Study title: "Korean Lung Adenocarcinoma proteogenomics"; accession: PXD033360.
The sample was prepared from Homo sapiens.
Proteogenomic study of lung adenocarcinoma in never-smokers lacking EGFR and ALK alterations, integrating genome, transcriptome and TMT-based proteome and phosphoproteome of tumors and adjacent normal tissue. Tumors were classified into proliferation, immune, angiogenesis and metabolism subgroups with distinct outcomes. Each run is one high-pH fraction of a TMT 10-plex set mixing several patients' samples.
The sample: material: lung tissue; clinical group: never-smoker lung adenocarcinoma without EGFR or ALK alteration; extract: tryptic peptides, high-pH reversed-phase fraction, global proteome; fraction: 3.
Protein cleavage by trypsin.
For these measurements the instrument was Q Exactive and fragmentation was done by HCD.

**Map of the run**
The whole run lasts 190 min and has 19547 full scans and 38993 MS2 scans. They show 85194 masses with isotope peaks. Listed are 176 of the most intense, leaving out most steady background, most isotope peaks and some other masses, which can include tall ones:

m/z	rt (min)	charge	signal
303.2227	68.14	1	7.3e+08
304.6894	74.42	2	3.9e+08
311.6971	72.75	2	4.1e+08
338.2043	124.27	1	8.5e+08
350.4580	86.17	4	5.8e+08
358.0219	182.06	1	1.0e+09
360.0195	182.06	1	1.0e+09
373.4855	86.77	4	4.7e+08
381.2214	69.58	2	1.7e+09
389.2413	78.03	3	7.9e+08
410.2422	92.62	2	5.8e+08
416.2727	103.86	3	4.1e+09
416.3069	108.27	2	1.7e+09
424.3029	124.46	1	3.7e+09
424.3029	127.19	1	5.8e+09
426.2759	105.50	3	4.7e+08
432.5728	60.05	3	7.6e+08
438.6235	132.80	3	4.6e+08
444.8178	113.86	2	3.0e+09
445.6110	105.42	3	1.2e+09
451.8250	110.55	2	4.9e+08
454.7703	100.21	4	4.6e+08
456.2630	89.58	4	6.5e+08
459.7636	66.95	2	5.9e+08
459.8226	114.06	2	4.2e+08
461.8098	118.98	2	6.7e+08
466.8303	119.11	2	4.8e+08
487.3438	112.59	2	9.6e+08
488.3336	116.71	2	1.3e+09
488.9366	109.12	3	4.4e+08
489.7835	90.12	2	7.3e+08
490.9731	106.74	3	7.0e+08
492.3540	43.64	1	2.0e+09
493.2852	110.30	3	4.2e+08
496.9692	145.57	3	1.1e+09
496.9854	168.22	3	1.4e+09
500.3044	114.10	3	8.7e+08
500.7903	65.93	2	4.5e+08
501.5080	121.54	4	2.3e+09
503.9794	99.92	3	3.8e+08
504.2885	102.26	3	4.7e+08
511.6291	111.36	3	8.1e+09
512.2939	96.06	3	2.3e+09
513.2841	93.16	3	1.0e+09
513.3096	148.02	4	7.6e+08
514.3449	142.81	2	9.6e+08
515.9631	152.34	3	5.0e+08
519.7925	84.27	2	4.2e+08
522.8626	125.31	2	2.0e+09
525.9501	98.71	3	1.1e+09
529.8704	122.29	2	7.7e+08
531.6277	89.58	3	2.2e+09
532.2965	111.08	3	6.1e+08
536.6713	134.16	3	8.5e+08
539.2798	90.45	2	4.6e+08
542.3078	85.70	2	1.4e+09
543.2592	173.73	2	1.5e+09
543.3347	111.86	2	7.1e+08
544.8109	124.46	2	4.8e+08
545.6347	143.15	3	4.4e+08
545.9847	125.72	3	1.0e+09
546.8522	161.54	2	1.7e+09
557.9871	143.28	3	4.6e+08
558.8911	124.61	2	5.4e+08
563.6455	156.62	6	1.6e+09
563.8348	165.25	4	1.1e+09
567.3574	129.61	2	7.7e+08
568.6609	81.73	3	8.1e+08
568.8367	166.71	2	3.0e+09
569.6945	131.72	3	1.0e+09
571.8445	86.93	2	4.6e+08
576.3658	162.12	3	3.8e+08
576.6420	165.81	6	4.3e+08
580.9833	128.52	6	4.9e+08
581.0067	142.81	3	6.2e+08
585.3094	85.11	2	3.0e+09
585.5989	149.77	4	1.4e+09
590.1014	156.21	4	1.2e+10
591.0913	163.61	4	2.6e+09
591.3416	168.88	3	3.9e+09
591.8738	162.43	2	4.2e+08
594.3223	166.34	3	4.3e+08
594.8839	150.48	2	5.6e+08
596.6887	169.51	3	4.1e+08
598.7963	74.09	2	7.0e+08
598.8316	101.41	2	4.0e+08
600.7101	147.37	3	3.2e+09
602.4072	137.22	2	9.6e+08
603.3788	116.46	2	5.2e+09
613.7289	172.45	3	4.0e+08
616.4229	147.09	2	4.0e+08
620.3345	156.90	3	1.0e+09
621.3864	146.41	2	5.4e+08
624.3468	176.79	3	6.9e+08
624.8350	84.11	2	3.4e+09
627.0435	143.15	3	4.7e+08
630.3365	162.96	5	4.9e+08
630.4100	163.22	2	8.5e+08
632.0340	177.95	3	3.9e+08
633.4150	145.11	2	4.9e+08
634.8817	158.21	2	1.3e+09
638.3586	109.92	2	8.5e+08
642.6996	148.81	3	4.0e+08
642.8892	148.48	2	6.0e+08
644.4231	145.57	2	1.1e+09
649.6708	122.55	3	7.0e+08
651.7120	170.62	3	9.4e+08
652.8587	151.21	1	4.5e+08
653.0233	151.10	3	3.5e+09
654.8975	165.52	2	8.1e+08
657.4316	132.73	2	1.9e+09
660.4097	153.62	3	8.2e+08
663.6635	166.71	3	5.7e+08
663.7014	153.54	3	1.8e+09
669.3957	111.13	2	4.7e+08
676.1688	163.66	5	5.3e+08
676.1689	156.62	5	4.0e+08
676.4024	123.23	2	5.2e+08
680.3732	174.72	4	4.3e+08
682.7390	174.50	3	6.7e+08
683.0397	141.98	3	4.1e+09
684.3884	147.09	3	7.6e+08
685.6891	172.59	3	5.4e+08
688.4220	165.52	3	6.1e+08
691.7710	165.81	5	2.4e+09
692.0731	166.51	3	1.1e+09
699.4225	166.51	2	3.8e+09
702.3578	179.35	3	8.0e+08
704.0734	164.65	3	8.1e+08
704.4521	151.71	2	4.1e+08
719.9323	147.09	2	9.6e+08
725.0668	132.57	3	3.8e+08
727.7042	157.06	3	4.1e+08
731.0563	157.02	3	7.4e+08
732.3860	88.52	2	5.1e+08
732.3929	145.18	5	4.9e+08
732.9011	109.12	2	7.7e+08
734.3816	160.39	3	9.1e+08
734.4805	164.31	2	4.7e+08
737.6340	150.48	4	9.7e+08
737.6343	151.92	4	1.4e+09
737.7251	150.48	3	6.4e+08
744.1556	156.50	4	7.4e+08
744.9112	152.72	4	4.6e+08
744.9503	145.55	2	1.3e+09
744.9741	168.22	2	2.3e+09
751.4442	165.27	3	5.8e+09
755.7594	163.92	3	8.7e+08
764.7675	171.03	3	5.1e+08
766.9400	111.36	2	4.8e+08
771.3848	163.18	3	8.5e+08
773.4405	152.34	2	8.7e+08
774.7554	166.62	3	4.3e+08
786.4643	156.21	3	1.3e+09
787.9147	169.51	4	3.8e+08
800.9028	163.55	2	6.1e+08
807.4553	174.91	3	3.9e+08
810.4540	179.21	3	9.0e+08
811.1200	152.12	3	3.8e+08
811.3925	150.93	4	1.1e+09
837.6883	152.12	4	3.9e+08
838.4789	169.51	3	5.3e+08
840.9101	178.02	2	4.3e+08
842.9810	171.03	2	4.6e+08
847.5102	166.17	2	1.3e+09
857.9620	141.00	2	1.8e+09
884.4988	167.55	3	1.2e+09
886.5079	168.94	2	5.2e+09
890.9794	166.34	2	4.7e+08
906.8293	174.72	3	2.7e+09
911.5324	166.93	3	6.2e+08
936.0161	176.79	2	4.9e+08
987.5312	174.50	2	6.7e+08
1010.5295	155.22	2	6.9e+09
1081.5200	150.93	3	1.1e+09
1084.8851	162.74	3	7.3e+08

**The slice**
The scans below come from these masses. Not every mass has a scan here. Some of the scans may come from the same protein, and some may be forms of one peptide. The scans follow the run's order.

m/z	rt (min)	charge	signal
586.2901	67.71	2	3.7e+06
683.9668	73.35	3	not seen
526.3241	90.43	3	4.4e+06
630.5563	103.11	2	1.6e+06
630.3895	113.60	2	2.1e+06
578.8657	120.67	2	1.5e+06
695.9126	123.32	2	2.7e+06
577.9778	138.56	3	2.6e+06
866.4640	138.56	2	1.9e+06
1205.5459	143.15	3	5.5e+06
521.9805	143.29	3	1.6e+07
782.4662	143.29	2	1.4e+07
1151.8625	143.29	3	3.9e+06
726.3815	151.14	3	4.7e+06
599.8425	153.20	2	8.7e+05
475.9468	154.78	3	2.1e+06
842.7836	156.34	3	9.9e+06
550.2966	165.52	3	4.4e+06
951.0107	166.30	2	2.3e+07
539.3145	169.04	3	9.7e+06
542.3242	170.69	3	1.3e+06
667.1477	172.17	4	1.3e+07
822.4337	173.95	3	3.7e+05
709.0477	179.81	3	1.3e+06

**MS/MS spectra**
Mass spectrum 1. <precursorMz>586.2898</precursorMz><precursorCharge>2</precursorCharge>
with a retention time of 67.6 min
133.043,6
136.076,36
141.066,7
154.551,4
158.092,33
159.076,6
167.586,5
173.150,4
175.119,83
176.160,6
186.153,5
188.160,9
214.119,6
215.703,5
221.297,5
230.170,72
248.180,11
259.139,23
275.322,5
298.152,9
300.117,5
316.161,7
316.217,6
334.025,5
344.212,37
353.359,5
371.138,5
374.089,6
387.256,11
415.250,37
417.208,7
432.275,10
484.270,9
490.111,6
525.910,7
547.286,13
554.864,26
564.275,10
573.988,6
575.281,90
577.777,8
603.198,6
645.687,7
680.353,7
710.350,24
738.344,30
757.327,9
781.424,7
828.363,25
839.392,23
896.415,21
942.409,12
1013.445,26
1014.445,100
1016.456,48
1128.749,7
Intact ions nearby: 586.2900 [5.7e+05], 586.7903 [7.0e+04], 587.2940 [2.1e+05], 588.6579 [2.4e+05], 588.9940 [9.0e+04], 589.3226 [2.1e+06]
Marked peaks:
175.119 → y1 +R
757.327 → y6
828.363 → y7 +A
344.212 → b1 +[TMT6plex]-N
415.250 → b2 +A
575.281 → b3 +C[Carbamidomethyl]
738.344 → b4 +Y
839.392 → b5 +T
896.415 → b6 +G
158.092 → y1-NH3
259.139 → y2-NH3
316.161 → y3-NH3
417.208 → y4-NH3
316.217 → a1
387.256 → a2
547.286 → a3
710.350 → a4
577.777 → precursor-NH3++
141.066 → internal-TG-H2O
159.076 → internal-TG
133.043 → immonium C(cam)
136.076 → immonium Y
230.170 → intact tag
Possible identities:
1) [TMT6plex]-NAC[Carbamidomethyl]YTGTR | 99%

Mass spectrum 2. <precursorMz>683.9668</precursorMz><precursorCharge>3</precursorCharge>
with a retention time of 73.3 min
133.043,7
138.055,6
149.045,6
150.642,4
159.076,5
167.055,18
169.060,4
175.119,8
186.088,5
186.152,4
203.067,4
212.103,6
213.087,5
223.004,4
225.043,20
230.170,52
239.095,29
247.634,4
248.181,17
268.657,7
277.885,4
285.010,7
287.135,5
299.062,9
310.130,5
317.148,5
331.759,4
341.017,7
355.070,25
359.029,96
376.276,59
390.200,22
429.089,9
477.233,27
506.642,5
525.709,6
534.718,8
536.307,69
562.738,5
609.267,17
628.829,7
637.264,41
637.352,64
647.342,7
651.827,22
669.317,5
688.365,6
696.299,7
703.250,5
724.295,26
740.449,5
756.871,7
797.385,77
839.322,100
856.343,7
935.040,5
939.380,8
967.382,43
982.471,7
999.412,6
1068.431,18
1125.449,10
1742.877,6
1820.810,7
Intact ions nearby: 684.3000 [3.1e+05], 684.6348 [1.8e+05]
Marked peaks:
376.276 → y1 +K[TMT6plex]
536.307 → y2 +C[Carbamidomethyl]
268.657 → y2++
637.352 → y3 +T
797.385 → y4 +C[Carbamidomethyl]
982.471 → y6 +GQ
390.200 → b1 +[TMT6plex]-C[Carbamidomethyl]
477.233 → b2 +S
637.264 → b3 +C[Carbamidomethyl]
724.295 → b4 +S
839.322 → b5 +D
967.382 → b6 +Q
1068.431 → b7 +T
1125.449 → b8 +G
609.267 → a3
696.299 → a4
939.380 → a6
159.076 → internal-TG
186.088 → internal-GQ
203.067 → internal-SD
287.135 → internal-QTG
133.043 → immonium C(cam)
230.170 → intact tag
Possible identities:
1) [TMT6plex]-C[Carbamidomethyl]SC[Carbamidomethyl]SDQTGQC[Carbamidomethyl]TC[Carbamidomethyl]K[TMT6plex] | 99%

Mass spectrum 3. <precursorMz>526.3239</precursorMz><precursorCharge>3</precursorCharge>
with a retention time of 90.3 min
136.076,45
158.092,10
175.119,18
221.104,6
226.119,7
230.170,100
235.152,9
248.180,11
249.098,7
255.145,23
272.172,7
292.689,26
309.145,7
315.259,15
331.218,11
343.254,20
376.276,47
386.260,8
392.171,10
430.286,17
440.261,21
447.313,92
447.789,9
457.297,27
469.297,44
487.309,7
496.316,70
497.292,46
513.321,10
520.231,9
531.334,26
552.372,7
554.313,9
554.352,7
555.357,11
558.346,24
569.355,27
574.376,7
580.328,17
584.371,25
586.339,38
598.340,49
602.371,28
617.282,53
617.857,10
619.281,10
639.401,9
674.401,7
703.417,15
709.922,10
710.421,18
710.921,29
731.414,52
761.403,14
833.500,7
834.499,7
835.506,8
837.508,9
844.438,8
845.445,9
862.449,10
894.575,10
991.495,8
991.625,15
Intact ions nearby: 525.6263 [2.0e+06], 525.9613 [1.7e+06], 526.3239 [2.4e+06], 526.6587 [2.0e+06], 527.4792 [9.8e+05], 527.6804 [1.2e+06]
Marked peaks:
175.119 → y1 +R
272.172 → y2 +P
440.261 → y4 +PA
894.575 → y6 +PK[TMT6plex]
447.789 → y6++
991.625 → y7 +P
496.316 → y7++
617.857 → y9++ +NE
343.254 → b1 +[TMT6plex]-I
457.297 → b2 +N
586.339 → b3 +E
569.355 → b6++ +PPK[TMT6plex]
158.092 → y1-NH3
255.145 → y2-NH3
315.259 → a1
558.346 → a3
552.372 → internal-PPK[TMT6plex]
230.170 → intact tag
Possible identities:
1) [TMT6plex]-INEPPK[TMT6plex]PAPR | 99%
Probable second peptide in the scan: [TMT6plex]-TVTAEVQPQC[Carbamidomethyl]GR (3+, m/z 525.61): y3 392.171, b2 430.286, y4 520.231, b3 531.334, b4 602.371, y5 617.282, b5 731.414

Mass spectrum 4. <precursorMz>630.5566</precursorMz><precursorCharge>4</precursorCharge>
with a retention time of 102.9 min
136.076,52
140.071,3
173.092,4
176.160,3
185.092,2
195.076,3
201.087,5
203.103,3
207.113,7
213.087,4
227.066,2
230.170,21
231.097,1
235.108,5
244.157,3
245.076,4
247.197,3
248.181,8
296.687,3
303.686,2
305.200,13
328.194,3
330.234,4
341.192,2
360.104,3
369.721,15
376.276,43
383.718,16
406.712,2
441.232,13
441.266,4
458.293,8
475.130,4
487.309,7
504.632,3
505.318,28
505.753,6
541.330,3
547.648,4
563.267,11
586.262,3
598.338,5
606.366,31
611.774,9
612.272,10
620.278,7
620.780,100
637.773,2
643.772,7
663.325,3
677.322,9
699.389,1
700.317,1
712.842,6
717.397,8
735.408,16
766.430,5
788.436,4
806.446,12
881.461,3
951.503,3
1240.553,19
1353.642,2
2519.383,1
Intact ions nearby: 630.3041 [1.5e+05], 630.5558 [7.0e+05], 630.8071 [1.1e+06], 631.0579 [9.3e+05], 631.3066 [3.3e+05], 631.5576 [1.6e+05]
Marked peaks: none made
Possible identities: unassigned

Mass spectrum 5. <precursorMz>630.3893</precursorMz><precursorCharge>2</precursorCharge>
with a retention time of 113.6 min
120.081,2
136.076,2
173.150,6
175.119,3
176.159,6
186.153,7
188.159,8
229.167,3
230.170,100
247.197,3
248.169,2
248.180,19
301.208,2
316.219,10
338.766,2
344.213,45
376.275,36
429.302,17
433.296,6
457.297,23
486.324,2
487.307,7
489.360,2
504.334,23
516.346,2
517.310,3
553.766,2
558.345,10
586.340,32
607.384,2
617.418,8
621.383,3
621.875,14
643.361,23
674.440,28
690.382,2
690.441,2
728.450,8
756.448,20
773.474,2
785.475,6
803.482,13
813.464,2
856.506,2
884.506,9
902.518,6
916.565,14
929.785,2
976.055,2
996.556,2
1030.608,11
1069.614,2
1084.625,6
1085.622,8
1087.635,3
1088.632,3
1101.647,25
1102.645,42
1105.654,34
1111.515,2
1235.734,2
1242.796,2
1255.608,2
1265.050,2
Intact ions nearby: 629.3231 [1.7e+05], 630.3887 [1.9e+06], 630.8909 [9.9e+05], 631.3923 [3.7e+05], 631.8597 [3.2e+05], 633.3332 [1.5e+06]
Marked peaks:
376.275 → y1 +K[TMT6plex]
504.334 → y2 +Q
617.418 → y3 +L
674.440 → y4 +G
803.482 → y5 +E
916.565 → y6 +L
344.213 → b1 +[TMT6plex]-N
457.297 → b2 +L
586.340 → b3 +E
643.361 → b4 +G
756.448 → b5 +L
884.506 → b6 +Q
486.324 → y2-H2O
487.307 → y2-NH3
785.475 → y5-H2O
316.219 → a1
429.302 → a2
558.345 → a3
728.450 → a5
856.506 → a6
621.383 → precursor-H2O++
621.875 → precursor-NH3++
230.170 → intact tag
Possible identities:
1) [TMT6plex]-NLEGLQK[TMT6plex] | 99%

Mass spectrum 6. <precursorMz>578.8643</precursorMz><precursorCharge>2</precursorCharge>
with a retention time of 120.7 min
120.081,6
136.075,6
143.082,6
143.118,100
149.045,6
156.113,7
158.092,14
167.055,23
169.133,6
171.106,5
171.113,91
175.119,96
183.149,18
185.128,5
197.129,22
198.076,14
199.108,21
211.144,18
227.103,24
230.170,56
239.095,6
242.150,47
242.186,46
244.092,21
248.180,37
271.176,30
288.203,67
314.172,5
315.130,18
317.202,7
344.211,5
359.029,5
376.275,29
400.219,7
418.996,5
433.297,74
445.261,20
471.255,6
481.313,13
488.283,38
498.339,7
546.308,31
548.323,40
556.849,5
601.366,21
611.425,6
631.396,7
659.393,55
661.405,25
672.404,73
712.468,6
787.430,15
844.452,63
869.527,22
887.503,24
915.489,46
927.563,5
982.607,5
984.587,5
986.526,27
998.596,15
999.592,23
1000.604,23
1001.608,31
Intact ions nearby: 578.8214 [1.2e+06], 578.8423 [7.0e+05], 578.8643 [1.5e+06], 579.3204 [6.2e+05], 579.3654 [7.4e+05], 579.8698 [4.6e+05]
Marked peaks:
175.119 → y1 +R
288.203 → y2 +I
498.339 → y4 +PI
611.425 → y5 +L
712.468 → y6 +T
317.202 → b1 +[TMT6plex]-S
445.261 → b2 +Q
546.308 → b3 +T
659.393 → b4 +L
869.527 → b6 +PI
982.607 → b7 +I
158.092 → y1-NH3
271.176 → y2-NH3
481.313 → y4-NH3
631.396 → a4
230.170 → intact tag
Possible identities:
1) [TMT6plex]-SQTLPIIR | 99%

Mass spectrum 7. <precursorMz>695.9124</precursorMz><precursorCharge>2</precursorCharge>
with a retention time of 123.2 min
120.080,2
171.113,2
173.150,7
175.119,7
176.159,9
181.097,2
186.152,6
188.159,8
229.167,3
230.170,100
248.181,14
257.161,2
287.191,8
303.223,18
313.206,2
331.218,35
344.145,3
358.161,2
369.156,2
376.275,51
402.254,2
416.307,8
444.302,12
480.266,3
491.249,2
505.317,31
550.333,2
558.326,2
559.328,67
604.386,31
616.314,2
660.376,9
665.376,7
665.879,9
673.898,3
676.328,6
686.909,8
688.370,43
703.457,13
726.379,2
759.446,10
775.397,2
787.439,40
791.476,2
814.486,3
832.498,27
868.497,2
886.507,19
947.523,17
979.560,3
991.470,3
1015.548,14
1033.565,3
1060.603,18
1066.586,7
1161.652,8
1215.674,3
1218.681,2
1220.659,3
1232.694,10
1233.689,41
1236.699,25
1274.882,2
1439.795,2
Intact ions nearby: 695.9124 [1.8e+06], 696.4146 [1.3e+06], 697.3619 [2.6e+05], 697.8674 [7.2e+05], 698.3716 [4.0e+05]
Marked peaks:
376.275 → y1 +K[TMT6plex]
505.317 → y2 +E
604.386 → y3 +V
703.457 → y4 +V
832.498 → y5 +E
947.523 → y6 +D
1060.603 → y7 +I
331.218 → b1 +[TMT6plex]-T
444.302 → b2 +I
559.328 → b3 +D
688.370 → b4 +E
787.439 → b5 +V
886.507 → b6 +V
1015.548 → b7 +E
814.486 → y5-H2O
868.497 → b6-H2O
303.223 → a1
416.307 → a2
660.376 → a4
759.446 → a5
686.909 → precursor-H2O++
344.145 → internal-DEV
358.161 → internal-IDE
230.170 → intact tag
Possible identities:
1) [TMT6plex]-TIDEVVEK[TMT6plex] | 99%

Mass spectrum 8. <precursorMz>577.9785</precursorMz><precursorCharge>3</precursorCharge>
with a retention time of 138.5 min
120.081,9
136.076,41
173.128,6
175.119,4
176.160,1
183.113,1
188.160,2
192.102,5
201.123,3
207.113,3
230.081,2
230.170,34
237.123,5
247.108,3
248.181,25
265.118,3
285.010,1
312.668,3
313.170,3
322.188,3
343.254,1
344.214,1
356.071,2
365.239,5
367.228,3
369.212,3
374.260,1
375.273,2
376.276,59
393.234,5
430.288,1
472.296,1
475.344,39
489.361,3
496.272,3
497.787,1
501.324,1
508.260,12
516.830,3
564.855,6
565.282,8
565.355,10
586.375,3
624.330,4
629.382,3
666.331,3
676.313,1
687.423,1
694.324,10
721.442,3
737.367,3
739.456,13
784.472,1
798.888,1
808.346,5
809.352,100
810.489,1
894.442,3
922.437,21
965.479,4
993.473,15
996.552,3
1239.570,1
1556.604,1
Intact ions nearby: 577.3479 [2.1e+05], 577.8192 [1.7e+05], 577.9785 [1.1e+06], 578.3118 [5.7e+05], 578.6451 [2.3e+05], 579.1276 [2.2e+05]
Marked peaks:
376.276 → y1 +K[TMT6plex]
475.344 → y2 +V
739.456 → y4 +YT
810.489 → y5 +A
393.234 → b1 +[TMT6plex]-Y
508.260 → b2 +D
565.282 → b3 +G
694.324 → b4 +E
809.352 → b5 +D
922.437 → b6 +L
993.473 → b7 +A
721.442 → y4-H2O
676.313 → b4-H2O
1239.570 → b9-H2O
365.239 → a1
666.331 → a4
894.442 → a6
965.479 → a7
173.128 → internal-TV-CO
183.113 → internal-TV-H2O
201.123 → internal-TV
237.123 → internal-YT-CO
247.108 → internal-YT-H2O
265.118 → internal-YT
136.076 → immonium Y
230.170 → intact tag
Possible identities:
1) [TMT6plex]-YDGEDLAYTVK[TMT6plex] | 99%

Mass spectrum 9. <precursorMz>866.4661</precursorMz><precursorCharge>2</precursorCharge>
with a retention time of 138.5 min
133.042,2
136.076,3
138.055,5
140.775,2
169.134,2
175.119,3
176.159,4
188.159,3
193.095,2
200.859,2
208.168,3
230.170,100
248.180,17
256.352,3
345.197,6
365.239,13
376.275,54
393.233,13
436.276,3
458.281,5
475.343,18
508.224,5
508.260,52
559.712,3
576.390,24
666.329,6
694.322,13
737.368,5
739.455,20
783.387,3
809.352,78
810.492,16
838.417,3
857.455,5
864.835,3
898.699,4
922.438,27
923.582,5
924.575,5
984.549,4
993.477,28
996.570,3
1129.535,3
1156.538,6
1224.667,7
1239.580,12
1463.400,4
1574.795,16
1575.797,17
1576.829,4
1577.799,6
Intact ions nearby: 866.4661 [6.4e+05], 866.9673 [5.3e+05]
Same neutral mass as scan 8, at another charge and at about the same time. Shared peaks include scan 8's b4, b5, b6, b7, y1, y2, y4 and y5.
Marked peaks:
376.275 → y1 +K[TMT6plex]
475.343 → y2 +V
576.390 → y3 +T
739.455 → y4 +Y
810.492 → y5 +A
923.582 → y6 +L
1224.667 → y9 +GED
393.233 → b1 +[TMT6plex]-Y
508.260 → b2 +D
694.322 → b4 +GE
809.352 → b5 +D
922.438 → b6 +L
993.477 → b7 +A
1156.538 → b8 +Y
1239.580 → b9-H2O
365.239 → a1
666.329 → a4
857.455 → precursor-H2O++
136.076 → immonium Y
230.170 → intact tag
Possible identities:
1) [TMT6plex]-YDGEDLAYTVK[TMT6plex] | 99%

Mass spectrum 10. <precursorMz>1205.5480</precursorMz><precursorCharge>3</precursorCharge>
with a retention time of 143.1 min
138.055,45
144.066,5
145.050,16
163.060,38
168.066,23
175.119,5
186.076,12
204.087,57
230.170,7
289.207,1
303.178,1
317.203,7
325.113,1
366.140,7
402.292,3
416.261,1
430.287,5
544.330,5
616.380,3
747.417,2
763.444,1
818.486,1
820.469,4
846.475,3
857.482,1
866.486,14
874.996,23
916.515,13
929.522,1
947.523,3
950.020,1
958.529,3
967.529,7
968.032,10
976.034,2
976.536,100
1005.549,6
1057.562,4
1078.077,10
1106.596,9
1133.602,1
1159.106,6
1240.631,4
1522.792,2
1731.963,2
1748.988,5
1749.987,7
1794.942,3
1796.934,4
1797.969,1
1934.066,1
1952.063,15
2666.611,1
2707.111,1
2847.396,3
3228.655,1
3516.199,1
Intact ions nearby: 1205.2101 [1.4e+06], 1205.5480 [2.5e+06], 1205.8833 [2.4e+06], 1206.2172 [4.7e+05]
Marked peaks:
175.119 → y1 +R
303.178 → y2 +Q
416.261 → y3 +I
616.380 → y5 +SL
763.444 → y6 +F
820.469 → y7 +G
1005.549 → y9 +GQ
1106.596 → y10 +T
317.203 → b1 +[TMT6plex]-S
430.287 → b2 +I
544.330 → b3 +N
929.522 → b7
289.207 → a1
402.292 → a2
138.055 → HexNAc fragment oxonium
144.066 → HexNAc fragment oxonium
168.066 → HexNAc-2H2O oxonium
186.076 → HexNAc-H2O oxonium
204.087 → HexNAc oxonium
366.140 → HexHexNAc oxonium
874.996 → Y0++
976.536 → Y1++
1078.077 → Y2++
1159.106 → Y3++
1748.988 → Y0
1952.063 → Y1
230.170 → intact tag
1749.987 → Y0 13C
Possible identities:
1) [TMT6plex]-SIN[Glycan:HexNAc2Hex9]VTGQGFSLIQR at M+1 | 90%

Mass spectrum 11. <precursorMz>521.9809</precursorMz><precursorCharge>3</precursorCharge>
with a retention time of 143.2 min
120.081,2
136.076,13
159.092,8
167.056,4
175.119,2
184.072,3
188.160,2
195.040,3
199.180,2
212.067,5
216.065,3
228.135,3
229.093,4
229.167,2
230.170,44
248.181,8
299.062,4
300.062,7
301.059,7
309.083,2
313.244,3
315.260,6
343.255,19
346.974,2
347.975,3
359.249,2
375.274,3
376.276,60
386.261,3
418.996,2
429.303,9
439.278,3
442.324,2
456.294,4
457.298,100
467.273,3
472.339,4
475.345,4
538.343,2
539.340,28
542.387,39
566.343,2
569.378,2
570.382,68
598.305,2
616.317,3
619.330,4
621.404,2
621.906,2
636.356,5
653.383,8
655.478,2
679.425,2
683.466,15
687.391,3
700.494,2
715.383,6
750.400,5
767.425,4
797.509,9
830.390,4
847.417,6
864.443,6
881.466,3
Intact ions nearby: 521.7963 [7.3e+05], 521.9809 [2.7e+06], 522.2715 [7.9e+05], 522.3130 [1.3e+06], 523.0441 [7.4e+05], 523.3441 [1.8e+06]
Marked peaks:
376.276 → y1 +K[TMT6plex]
539.340 → y2 +Y
653.383 → y3 +N
767.425 → y4 +N
881.466 → y5 +N
343.255 → b1 +[TMT6plex]-L
457.298 → b2 +N
570.382 → b3 +I
683.466 → b4 +L
797.509 → b5 +N
359.249 → y1-NH3
636.356 → y3-NH3
750.400 → y4-NH3
864.443 → y5-NH3
315.260 → a1
429.303 → a2
542.387 → a3
228.135 → internal-NI
229.093 → internal-NN
136.076 → immonium Y
230.170 → intact tag
Possible identities:
1) [TMT6plex]-LNILNNNYK[TMT6plex] | 99%

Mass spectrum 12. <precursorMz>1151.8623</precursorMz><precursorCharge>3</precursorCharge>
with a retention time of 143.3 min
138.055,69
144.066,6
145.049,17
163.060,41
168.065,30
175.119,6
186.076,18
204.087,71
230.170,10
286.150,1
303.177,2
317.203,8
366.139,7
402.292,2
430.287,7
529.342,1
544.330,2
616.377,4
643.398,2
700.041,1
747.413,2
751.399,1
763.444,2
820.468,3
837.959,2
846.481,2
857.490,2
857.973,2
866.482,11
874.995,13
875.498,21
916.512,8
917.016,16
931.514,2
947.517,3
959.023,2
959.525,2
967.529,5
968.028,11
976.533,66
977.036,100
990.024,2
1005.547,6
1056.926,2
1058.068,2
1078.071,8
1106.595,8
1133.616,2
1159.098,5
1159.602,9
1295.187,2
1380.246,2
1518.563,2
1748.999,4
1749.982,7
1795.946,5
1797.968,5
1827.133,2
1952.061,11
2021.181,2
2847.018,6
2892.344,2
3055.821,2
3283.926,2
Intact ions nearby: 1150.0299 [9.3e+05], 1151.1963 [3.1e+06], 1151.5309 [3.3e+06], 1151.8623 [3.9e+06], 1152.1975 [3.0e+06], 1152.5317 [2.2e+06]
Marked peaks:
175.119 → y1 +R
303.177 → y2 +Q
529.342 → y4 +LI
616.377 → y5 +S
763.444 → y6 +F
820.468 → y7 +G
1005.547 → y9 +GQ
1106.595 → y10 +T
317.203 → b1 +[TMT6plex]-S
430.287 → b2 +I
544.330 → b3 +N
643.398 → b4 +V
1133.616 → b9
286.150 → y2-NH3
402.292 → a2
138.055 → HexNAc fragment oxonium
144.066 → HexNAc fragment oxonium
168.065 → HexNAc-2H2O oxonium
186.076 → HexNAc-H2O oxonium
204.087 → HexNAc oxonium
366.139 → HexHexNAc oxonium
874.995 → Y0++
976.533 → Y1++
1078.071 → Y2++
1159.098 → Y3++
1748.999 → Y0
1952.061 → Y1
230.170 → intact tag
875.498 → Y0++ 13C
977.036 → Y1++ 13C
1159.602 → Y3++ 13C
Possible identities:
1) [TMT6plex]-SIN[Glycan:HexNAc2Hex8]VTGQGFSLIQR at M+2 | 90%

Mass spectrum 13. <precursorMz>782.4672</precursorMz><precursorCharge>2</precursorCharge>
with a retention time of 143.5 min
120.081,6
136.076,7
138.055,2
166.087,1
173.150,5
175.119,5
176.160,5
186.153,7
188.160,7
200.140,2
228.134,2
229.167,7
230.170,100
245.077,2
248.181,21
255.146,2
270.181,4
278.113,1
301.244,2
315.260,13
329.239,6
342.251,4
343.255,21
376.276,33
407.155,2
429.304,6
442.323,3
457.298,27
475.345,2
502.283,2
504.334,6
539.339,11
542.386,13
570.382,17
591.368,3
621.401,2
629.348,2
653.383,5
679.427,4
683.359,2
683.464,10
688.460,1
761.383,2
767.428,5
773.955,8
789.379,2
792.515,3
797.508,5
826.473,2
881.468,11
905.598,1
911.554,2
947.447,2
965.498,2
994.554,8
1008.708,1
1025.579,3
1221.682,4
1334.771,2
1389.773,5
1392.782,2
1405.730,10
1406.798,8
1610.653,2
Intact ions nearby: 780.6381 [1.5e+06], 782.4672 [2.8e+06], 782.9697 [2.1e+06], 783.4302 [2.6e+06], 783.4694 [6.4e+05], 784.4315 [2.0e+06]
The same neutral mass as scan 11, at another charge and at about the same time. Shared peaks include scan 11's b3, b4, b5, y1, y2, y3, y4 and y5.
Marked peaks:
376.276 → y1 +K[TMT6plex]
539.339 → y2 +Y
653.383 → y3 +N
767.428 → y4 +N
881.468 → y5 +N
994.554 → y6 +L
1221.682 → y8 +NI
343.255 → b1 +[TMT6plex]-L
457.298 → b2 +N
570.382 → b3 +I
683.464 → b4 +L
797.508 → b5 +N
911.554 → b6 +N
315.260 → a1
429.304 → a2
542.386 → a3
773.955 → precursor-NH3++
200.140 → internal-NI-CO
228.134 → internal-NI
278.113 → internal-NY
136.076 → immonium Y
230.170 → intact tag
Possible identities:
1) [TMT6plex]-LNILNNNYK[TMT6plex] | 99%

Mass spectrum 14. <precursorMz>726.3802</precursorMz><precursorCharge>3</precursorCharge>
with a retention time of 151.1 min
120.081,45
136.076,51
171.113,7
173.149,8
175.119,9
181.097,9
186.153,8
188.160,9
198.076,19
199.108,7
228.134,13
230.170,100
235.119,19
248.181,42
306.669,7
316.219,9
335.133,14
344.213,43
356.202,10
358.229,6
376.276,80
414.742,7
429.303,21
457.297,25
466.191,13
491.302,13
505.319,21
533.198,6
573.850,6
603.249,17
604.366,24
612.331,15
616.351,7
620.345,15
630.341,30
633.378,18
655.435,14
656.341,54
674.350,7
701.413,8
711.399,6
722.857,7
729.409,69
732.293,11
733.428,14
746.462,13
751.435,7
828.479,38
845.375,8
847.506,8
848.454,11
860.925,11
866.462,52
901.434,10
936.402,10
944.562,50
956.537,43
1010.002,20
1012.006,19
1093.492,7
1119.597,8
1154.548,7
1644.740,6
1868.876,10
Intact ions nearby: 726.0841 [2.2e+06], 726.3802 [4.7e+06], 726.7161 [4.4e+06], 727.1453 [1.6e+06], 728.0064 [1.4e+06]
Marked peaks:
376.276 → y1 +K[TMT6plex]
491.302 → y2 +D
620.345 → y3 +E
733.428 → y4 +L
848.454 → y5 +D
656.341 → y9++
860.925 → y12++ +FFD
344.213 → b1 +[TMT6plex]-N
457.297 → b2 +I
604.366 → b3 +F
751.435 → b4 +F
866.462 → b5 +D
722.857 → b10++
901.434 → b13++ +LED
316.219 → a1
429.303 → a2
120.081 → immonium F
136.076 → immonium Y
230.170 → intact tag
Possible identities:
1) [TMT6plex]-NIFFDYSGRDLEDK[TMT6plex] | 99%

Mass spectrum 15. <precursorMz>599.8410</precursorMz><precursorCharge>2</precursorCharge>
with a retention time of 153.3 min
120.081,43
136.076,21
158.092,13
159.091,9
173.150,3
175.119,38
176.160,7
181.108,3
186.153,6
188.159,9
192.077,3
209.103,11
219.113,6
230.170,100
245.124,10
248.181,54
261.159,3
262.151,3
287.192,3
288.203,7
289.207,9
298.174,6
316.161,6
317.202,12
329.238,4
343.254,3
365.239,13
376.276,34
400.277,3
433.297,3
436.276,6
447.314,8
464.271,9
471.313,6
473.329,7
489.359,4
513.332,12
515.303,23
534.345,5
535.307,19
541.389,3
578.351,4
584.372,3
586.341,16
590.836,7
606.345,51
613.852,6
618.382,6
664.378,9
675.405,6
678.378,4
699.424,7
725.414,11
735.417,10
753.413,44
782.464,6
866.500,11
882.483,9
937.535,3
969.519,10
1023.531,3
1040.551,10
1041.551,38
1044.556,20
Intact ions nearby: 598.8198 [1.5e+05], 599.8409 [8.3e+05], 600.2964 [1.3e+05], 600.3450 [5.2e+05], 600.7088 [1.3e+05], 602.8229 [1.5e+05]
Marked peaks:
175.119 → y1 +R
262.151 → y2 +S
664.378 → y6
735.417 → y7 +A
882.483 → y8 +F
317.202 → b1 +[TMT6plex]-S
464.271 → b2 +F
535.307 → b3 +A
606.345 → b4 +A
753.413 → b5 +F
866.500 → b6 +L
937.535 → b7 +A
158.092 → y1-NH3
245.124 → y2-NH3
316.161 → y3-NH3
289.207 → a1
436.276 → a2
578.351 → a4
725.414 → a5
590.836 → precursor-H2O++
120.081 → immonium F
230.170 → intact tag
Possible identities:
1) [TMT6plex]-SFAAFLASR | 99%

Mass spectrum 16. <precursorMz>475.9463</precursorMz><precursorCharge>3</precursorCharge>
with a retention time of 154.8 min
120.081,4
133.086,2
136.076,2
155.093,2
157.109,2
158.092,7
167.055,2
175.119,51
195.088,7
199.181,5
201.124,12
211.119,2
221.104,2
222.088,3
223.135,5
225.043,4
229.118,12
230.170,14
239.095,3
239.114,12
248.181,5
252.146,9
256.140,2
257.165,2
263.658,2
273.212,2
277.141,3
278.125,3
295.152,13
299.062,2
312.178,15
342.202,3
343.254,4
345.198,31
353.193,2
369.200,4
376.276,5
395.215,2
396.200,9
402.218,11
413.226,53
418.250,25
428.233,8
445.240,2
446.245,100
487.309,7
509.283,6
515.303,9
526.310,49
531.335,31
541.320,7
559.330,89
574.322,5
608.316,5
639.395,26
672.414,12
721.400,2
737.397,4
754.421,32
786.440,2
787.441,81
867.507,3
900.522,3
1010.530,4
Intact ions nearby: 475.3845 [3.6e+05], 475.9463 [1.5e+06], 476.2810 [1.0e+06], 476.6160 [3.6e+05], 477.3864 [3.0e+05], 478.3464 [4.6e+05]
Marked peaks:
175.119 → y1 +R
312.178 → y2 +H
413.226 → y3 +T
526.310 → y4 +I
263.658 → y4++
639.395 → y5 +I
754.421 → y6 +D
867.507 → y7 +I
541.320 → y9++ +TI
345.198 → b1 +[TMT6plex]-D
446.245 → b2 +T
559.330 → b3 +I
672.414 → b4 +I
787.441 → b5 +D
900.522 → b6 +I
157.109 → y1-H2O
158.092 → y1-NH3
295.152 → y2-NH3
395.215 → y3-H2O
396.200 → y3-NH3
509.283 → y4-NH3
737.397 → y6-NH3
369.200 → y6-NH3++
428.233 → b2-H2O
418.250 → a2
531.335 → a3
201.124 → internal-ID-CO
211.119 → internal-TH-CO
221.104 → internal-TH-H2O
229.118 → internal-ID
239.114 → internal-TH
342.202 → internal-IID
230.170 → intact tag
Possible identities:
1) [TMT6plex]-DTIIDIITHR | 99%

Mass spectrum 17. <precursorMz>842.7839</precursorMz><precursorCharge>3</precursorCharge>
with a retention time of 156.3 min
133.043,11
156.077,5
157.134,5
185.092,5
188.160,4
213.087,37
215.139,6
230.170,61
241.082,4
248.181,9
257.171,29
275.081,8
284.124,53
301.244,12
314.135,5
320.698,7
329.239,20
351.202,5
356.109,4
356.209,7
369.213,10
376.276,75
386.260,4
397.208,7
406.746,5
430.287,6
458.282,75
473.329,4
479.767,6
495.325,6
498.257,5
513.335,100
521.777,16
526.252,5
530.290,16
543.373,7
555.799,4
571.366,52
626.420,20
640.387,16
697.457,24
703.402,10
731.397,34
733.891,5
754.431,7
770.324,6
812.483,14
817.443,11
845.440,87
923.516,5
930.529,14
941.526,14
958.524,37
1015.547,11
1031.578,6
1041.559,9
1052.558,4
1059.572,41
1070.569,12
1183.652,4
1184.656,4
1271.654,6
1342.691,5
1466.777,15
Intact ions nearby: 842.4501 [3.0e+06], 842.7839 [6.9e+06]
Marked peaks:
376.276 → y1 +K[TMT6plex]
513.335 → y2 +H
257.171 → y2++
626.420 → y3 +I
697.457 → y4 +A
812.483 → y5 +D
406.746 → y5++
941.526 → y6 +E
1070.569 → y7 +E
1183.652 → y8 +L
1466.777 → y11 +PDA
733.891 → y11++
329.239 → b1 +[TMT6plex]-V
458.282 → b2 +E
571.366 → b3 +I
731.397 → b4 +C[Carbamidomethyl]
845.440 → b5 +N
958.524 → b6 +L
1059.572 → b7 +T
1271.654 → b9 +PD
1342.691 → b10 +A
495.325 → y2-H2O
923.516 → y6-H2O
1052.558 → y7-H2O
1041.559 → b7-H2O
301.244 → a1
430.287 → a2
543.373 → a3
703.402 → a4
817.443 → a5
930.529 → a6
1031.578 → a7
185.092 → internal-PD-CO
213.087 → internal-PD
215.139 → internal-LT
275.081 → internal-C[Carbamidomethyl]N
284.124 → internal-PDA
314.135 → internal-TPD
397.208 → internal-PDAL
526.252 → internal-PDALE
133.043 → immonium C(cam)
230.170 → intact tag
1184.656 → y8 13C
Possible identities:
1) [TMT6plex]-VEIC[Carbamidomethyl]NLTPDALEEDAIHK[TMT6plex] at M+1 | 99%

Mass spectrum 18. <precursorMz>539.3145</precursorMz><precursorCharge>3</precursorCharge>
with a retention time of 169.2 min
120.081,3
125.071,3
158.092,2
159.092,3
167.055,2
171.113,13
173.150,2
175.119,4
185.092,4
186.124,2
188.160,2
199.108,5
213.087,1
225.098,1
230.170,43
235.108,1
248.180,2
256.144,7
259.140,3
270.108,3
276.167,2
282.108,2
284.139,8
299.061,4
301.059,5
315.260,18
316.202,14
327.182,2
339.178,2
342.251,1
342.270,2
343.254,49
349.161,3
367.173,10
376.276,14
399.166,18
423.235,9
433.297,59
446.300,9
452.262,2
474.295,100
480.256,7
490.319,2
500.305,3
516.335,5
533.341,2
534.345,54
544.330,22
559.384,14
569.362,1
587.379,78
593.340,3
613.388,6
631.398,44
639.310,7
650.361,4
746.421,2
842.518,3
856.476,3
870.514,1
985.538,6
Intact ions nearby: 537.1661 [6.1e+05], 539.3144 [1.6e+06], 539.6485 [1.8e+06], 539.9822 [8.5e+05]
Marked peaks:
376.276 → y1 +K[TMT6plex]
433.297 → y2 +G
534.345 → y3 +T
631.398 → y4 +P
316.202 → y4++
746.421 → y5 +D
343.254 → b1 +[TMT6plex]-I
474.295 → b2 +M
587.379 → b3 +L
870.514 → b5 +PW
985.538 → b6 +D
516.335 → y3-H2O
613.388 → y4-H2O
315.260 → a1
446.300 → a2
559.384 → a3
842.518 → a5
171.113 → internal-PT-CO
185.092 → internal-DP-CO
199.108 → internal-PT
213.087 → internal-DP
256.144 → internal-PW-CO
284.139 → internal-PW
399.166 → internal-PWD
159.092 → immonium W
230.170 → intact tag
Possible identities:
1) [TMT6plex]-IMLPWDPTGK[TMT6plex] | 99%

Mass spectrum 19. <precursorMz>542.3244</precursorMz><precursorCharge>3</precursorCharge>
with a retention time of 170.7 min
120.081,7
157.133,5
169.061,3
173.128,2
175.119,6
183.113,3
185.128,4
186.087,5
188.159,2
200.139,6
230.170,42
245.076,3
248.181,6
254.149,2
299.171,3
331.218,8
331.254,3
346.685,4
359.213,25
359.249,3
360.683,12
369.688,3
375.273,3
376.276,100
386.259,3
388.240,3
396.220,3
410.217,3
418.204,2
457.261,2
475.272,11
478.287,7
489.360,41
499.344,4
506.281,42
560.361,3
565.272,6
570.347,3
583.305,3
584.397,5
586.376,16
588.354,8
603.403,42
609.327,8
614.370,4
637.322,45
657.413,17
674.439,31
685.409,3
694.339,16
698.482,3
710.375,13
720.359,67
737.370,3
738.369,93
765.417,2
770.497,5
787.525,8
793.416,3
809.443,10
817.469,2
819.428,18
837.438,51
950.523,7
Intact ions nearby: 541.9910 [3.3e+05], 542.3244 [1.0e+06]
Marked peaks:
376.276 → y1 +K[TMT6plex]
489.360 → y2 +L
603.403 → y3 +N
674.439 → y4 +A
787.525 → y5 +L
359.213 → b1 +[TMT6plex]-E
506.281 → b2 +F
637.322 → b3 +M
738.369 → b4 +T
837.438 → b5 +V
950.523 → b6 +L
359.249 → y1-NH3
586.376 → y3-NH3
657.413 → y4-NH3
770.497 → y5-NH3
720.359 → b4-H2O
819.428 → b5-H2O
331.218 → a1
478.287 → a2
609.327 → a3
710.375 → a4
809.443 → a5
157.133 → internal-LA-CO
185.128 → internal-LA
186.087 → internal-AN
299.171 → internal-LAN
120.081 → immonium F
230.170 → intact tag
Possible identities:
1) [TMT6plex]-EFMTVLANLK[TMT6plex] at M+1 | 99%

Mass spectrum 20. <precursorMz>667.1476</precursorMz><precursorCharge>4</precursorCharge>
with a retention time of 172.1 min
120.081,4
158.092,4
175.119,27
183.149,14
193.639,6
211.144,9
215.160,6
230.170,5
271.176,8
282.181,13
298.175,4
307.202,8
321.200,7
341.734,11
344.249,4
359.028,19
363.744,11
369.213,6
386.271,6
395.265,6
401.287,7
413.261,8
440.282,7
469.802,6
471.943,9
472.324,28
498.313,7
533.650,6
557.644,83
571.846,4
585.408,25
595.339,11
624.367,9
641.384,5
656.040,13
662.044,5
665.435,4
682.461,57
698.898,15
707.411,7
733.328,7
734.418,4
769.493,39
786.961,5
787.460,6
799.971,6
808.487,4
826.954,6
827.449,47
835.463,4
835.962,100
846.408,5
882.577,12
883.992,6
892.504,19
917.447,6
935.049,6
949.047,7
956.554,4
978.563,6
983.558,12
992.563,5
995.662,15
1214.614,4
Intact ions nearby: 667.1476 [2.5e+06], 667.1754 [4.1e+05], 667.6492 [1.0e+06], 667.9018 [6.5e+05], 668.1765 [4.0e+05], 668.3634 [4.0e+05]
Marked peaks:
175.119 → y1 +R
401.287 → y3 +LL
472.324 → y4 +A
585.408 → y5 +L
682.461 → y6 +P
341.734 → y6++
769.493 → y7 +S
882.577 → y8 +L
995.662 → y9 +L
956.554 → y18++
386.271 → b1 +[TMT6plex]-R
193.639 → b1++
321.200 → b4++ +APS
413.261 → b6++ +IA
469.802 → b7++ +L
498.313 → b8++ +G
571.846 → b9++ +F
707.411 → b11++ +RD
471.943 → b11+++
835.962 → b14++ +AAD
557.644 → b14+++
892.504 → b15++ +L
595.339 → b15+++
949.047 → b16++ +L
992.563 → b17++ +S
662.044 → b17+++
158.092 → y1-NH3
271.176 → y2-NH3
665.435 → y6-NH3
440.282 → b2-NH3
624.367 → b4-NH3
808.487 → b6-NH3
698.898 → b11-NH3++
734.418 → b12-NH3++
826.954 → b14-H2O++
827.449 → b14-NH3++
883.992 → b15-NH3++
983.558 → b17-H2O++
183.149 → internal-PL-CO
211.144 → internal-PL
282.181 → internal-PLA
298.175 → internal-PSI
369.213 → internal-APSI
395.265 → internal-PLAL
120.081 → immonium F
230.170 → intact tag
Possible identities:
1) [TMT6plex]-RAPSIALGFRDAADLLSPLALLR | 99%

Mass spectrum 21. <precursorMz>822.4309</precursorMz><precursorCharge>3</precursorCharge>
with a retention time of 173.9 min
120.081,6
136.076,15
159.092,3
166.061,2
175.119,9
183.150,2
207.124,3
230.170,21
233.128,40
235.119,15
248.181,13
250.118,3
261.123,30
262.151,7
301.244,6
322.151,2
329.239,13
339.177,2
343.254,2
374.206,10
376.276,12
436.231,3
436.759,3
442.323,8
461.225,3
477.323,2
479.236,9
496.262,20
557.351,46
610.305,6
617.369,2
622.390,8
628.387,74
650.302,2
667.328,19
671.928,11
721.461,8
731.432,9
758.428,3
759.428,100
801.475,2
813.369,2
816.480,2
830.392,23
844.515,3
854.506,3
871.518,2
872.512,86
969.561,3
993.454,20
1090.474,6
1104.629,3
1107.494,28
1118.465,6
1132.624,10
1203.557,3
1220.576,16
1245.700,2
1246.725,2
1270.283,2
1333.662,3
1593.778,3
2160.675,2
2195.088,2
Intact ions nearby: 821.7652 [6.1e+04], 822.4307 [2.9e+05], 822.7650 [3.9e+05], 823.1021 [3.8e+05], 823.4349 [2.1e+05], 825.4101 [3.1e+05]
Marked peaks:
175.119 → y1 +R
262.151 → y2 +S
496.262 → y4 +PH
610.305 → y5 +N
667.328 → y6 +G
830.392 → y7 +Y
993.454 → y8 +Y
1107.494 → y9 +N
1220.576 → y10 +I
1333.662 → y11 +L
1593.778 → y13 +PY
329.239 → b1 +[TMT6plex]-V
442.323 → b2 +L
557.351 → b3 +D
628.387 → b4 +A
759.428 → b5 +M
872.512 → b6 +L
969.561 → b7 +P
1132.624 → b8 +Y
1245.700 → b9 +L
479.236 → y4-NH3
650.302 → y6-NH3
813.369 → y7-NH3
1090.474 → y9-NH3
1203.557 → y10-NH3
854.506 → b6-H2O
301.244 → a1
731.432 → a5
844.515 → a6
1104.629 → a8
207.124 → internal-PH-CO
233.128 → internal-PY-CO
235.119 → internal-PH
261.123 → internal-PY
322.151 → internal-PHS
374.206 → internal-LPY
136.076 → immonium Y
230.170 → intact tag
Possible identities:
1) [TMT6plex]-VLDAMLPYLINYYGNPHSR | 99%

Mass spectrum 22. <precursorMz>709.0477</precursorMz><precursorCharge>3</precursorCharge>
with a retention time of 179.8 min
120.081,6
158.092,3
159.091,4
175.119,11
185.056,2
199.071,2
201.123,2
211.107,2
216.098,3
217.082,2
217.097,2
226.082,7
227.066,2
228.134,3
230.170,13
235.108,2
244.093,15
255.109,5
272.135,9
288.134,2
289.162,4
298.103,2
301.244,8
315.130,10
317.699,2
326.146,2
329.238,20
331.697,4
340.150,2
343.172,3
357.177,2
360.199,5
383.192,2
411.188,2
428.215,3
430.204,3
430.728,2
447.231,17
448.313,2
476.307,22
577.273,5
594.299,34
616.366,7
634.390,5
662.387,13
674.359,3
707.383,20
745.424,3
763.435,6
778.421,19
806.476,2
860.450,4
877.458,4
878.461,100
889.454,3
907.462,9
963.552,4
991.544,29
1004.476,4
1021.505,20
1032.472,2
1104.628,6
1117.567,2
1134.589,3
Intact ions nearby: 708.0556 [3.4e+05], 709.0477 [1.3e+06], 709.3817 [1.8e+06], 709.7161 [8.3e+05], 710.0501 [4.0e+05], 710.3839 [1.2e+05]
Marked peaks:
175.119 → y1 +R
289.162 → y2 +N
360.199 → y3 +A
447.231 → y4 +S
594.299 → y5 +F
707.383 → y6 +I
778.421 → y7 +A
907.462 → y8 +E
1021.505 → y9 +N
1134.589 → y10 +I
329.238 → b1 +[TMT6plex]-V
476.307 → b2 +F
662.387 → b3 +W
763.435 → b4 +T
878.461 → b5 +D
991.544 → b6 +I
1104.628 → b7 +I
158.092 → y1-NH3
272.135 → y2-NH3
343.172 → y3-NH3
430.204 → y4-NH3
577.273 → y5-NH3
889.454 → y8-H2O
1004.476 → y9-NH3
1117.567 → y10-NH3
745.424 → b4-H2O
860.450 → b5-H2O
301.244 → a1
448.313 → a2
634.390 → a3
963.552 → a6
199.071 → internal-TD-H2O
216.098 → internal-NE-CO
217.082 → internal-TD
217.097 → internal-FS-H2O
226.082 → internal-NE-H2O
228.134 → internal-IN
235.108 → internal-FS
244.093 → internal-NE
288.134 → internal-WT
315.130 → internal-NEA
357.177 → internal-INE
428.215 → internal-INEA
120.081 → immonium F
159.091 → immonium W
230.170 → intact tag
Possible identities:
1) [TMT6plex]-VFWTDIINEAIFSANR | 99%

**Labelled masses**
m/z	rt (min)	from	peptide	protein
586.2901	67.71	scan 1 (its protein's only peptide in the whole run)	[TMT6plex]-NAC[Carbamidomethyl]YTGTR	PLXNB2 (rests on one peptide)
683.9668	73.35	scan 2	[TMT6plex]-C[Carbamidomethyl]SC[Carbamidomethyl]SDQTGQC[Carbamidomethyl]TC[Carbamidomethyl]K[TMT6plex]	LAMA2
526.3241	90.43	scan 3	[TMT6plex]-INEPPK[TMT6plex]PAPR	DAB2
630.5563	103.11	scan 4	unassigned	-
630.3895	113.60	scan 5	[TMT6plex]-NLEGLQK[TMT6plex]	LAMA2
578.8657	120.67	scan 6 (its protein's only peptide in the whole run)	[TMT6plex]-SQTLPIIR	DOCK10 (rests on one peptide)
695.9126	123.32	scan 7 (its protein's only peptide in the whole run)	[TMT6plex]-TIDEVVEK[TMT6plex]	PITRM1 (rests on one peptide)
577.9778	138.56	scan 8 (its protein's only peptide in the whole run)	[TMT6plex]-YDGEDLAYTVK[TMT6plex]	FNDC3A (rests on one peptide)
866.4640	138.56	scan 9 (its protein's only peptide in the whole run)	[TMT6plex]-YDGEDLAYTVK[TMT6plex]	FNDC3A (rests on one peptide)
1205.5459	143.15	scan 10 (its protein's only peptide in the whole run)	[TMT6plex]-SIN[Glycan:HexNAc2Hex9]VTGQGFSLIQR at M+1	PLXNB2 (rests on one peptide)
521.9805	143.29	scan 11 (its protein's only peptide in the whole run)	[TMT6plex]-LNILNNNYK[TMT6plex]	APOL1 (rests on one peptide)
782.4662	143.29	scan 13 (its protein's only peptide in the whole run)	[TMT6plex]-LNILNNNYK[TMT6plex]	APOL1 (rests on one peptide)
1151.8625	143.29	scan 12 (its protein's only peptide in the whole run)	[TMT6plex]-SIN[Glycan:HexNAc2Hex8]VTGQGFSLIQR at M+2	PLXNB2 (rests on one peptide)
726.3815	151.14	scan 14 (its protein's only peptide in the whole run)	[TMT6plex]-NIFFDYSGRDLEDK[TMT6plex]	DYNC1I2 (rests on one peptide)
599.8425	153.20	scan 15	[TMT6plex]-SFAAFLASR	MFSD10
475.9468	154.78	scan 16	[TMT6plex]-DTIIDIITHR	ANXA6
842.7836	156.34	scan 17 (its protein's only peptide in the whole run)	[TMT6plex]-VEIC[Carbamidomethyl]NLTPDALEEDAIHK[TMT6plex] at M+1	CAPN9 (rests on one peptide)
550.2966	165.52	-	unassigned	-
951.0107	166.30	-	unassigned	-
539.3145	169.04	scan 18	[TMT6plex]-IMLPWDPTGK[TMT6plex]	RPS3
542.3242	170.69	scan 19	[TMT6plex]-EFMTVLANLK[TMT6plex] at M+1	LAMA2
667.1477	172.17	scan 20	[TMT6plex]-RAPSIALGFRDAADLLSPLALLR	MFSD10
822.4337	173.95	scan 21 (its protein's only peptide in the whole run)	[TMT6plex]-VLDAMLPYLINYYGNPHSR	NFS1 (rests on one peptide)
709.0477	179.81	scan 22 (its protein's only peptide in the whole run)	[TMT6plex]-VFWTDIINEAIFSANR	LDLR (rests on one peptide)

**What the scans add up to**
- Scans 1, 10 and 12: 2 peptides of Plexin-B2 (PLXNB2, O15031). These scans cover residues 328-335 and 1000-1013 of its 1838 residues.
- Scans 2, 5 and 19: 3 peptides of Laminin subunit alpha-2 (LAMA2, P24043). These scans cover residues 673-682, 1125-1137 and 1713-1719 of its 3122 residues.
- Scans 15 and 20: 2 peptides of Major facilitator superfamily domain-containing protein 10 (MFSD10, Q14728). These scans cover residues 139-147 and 231-253 of its 455 residues.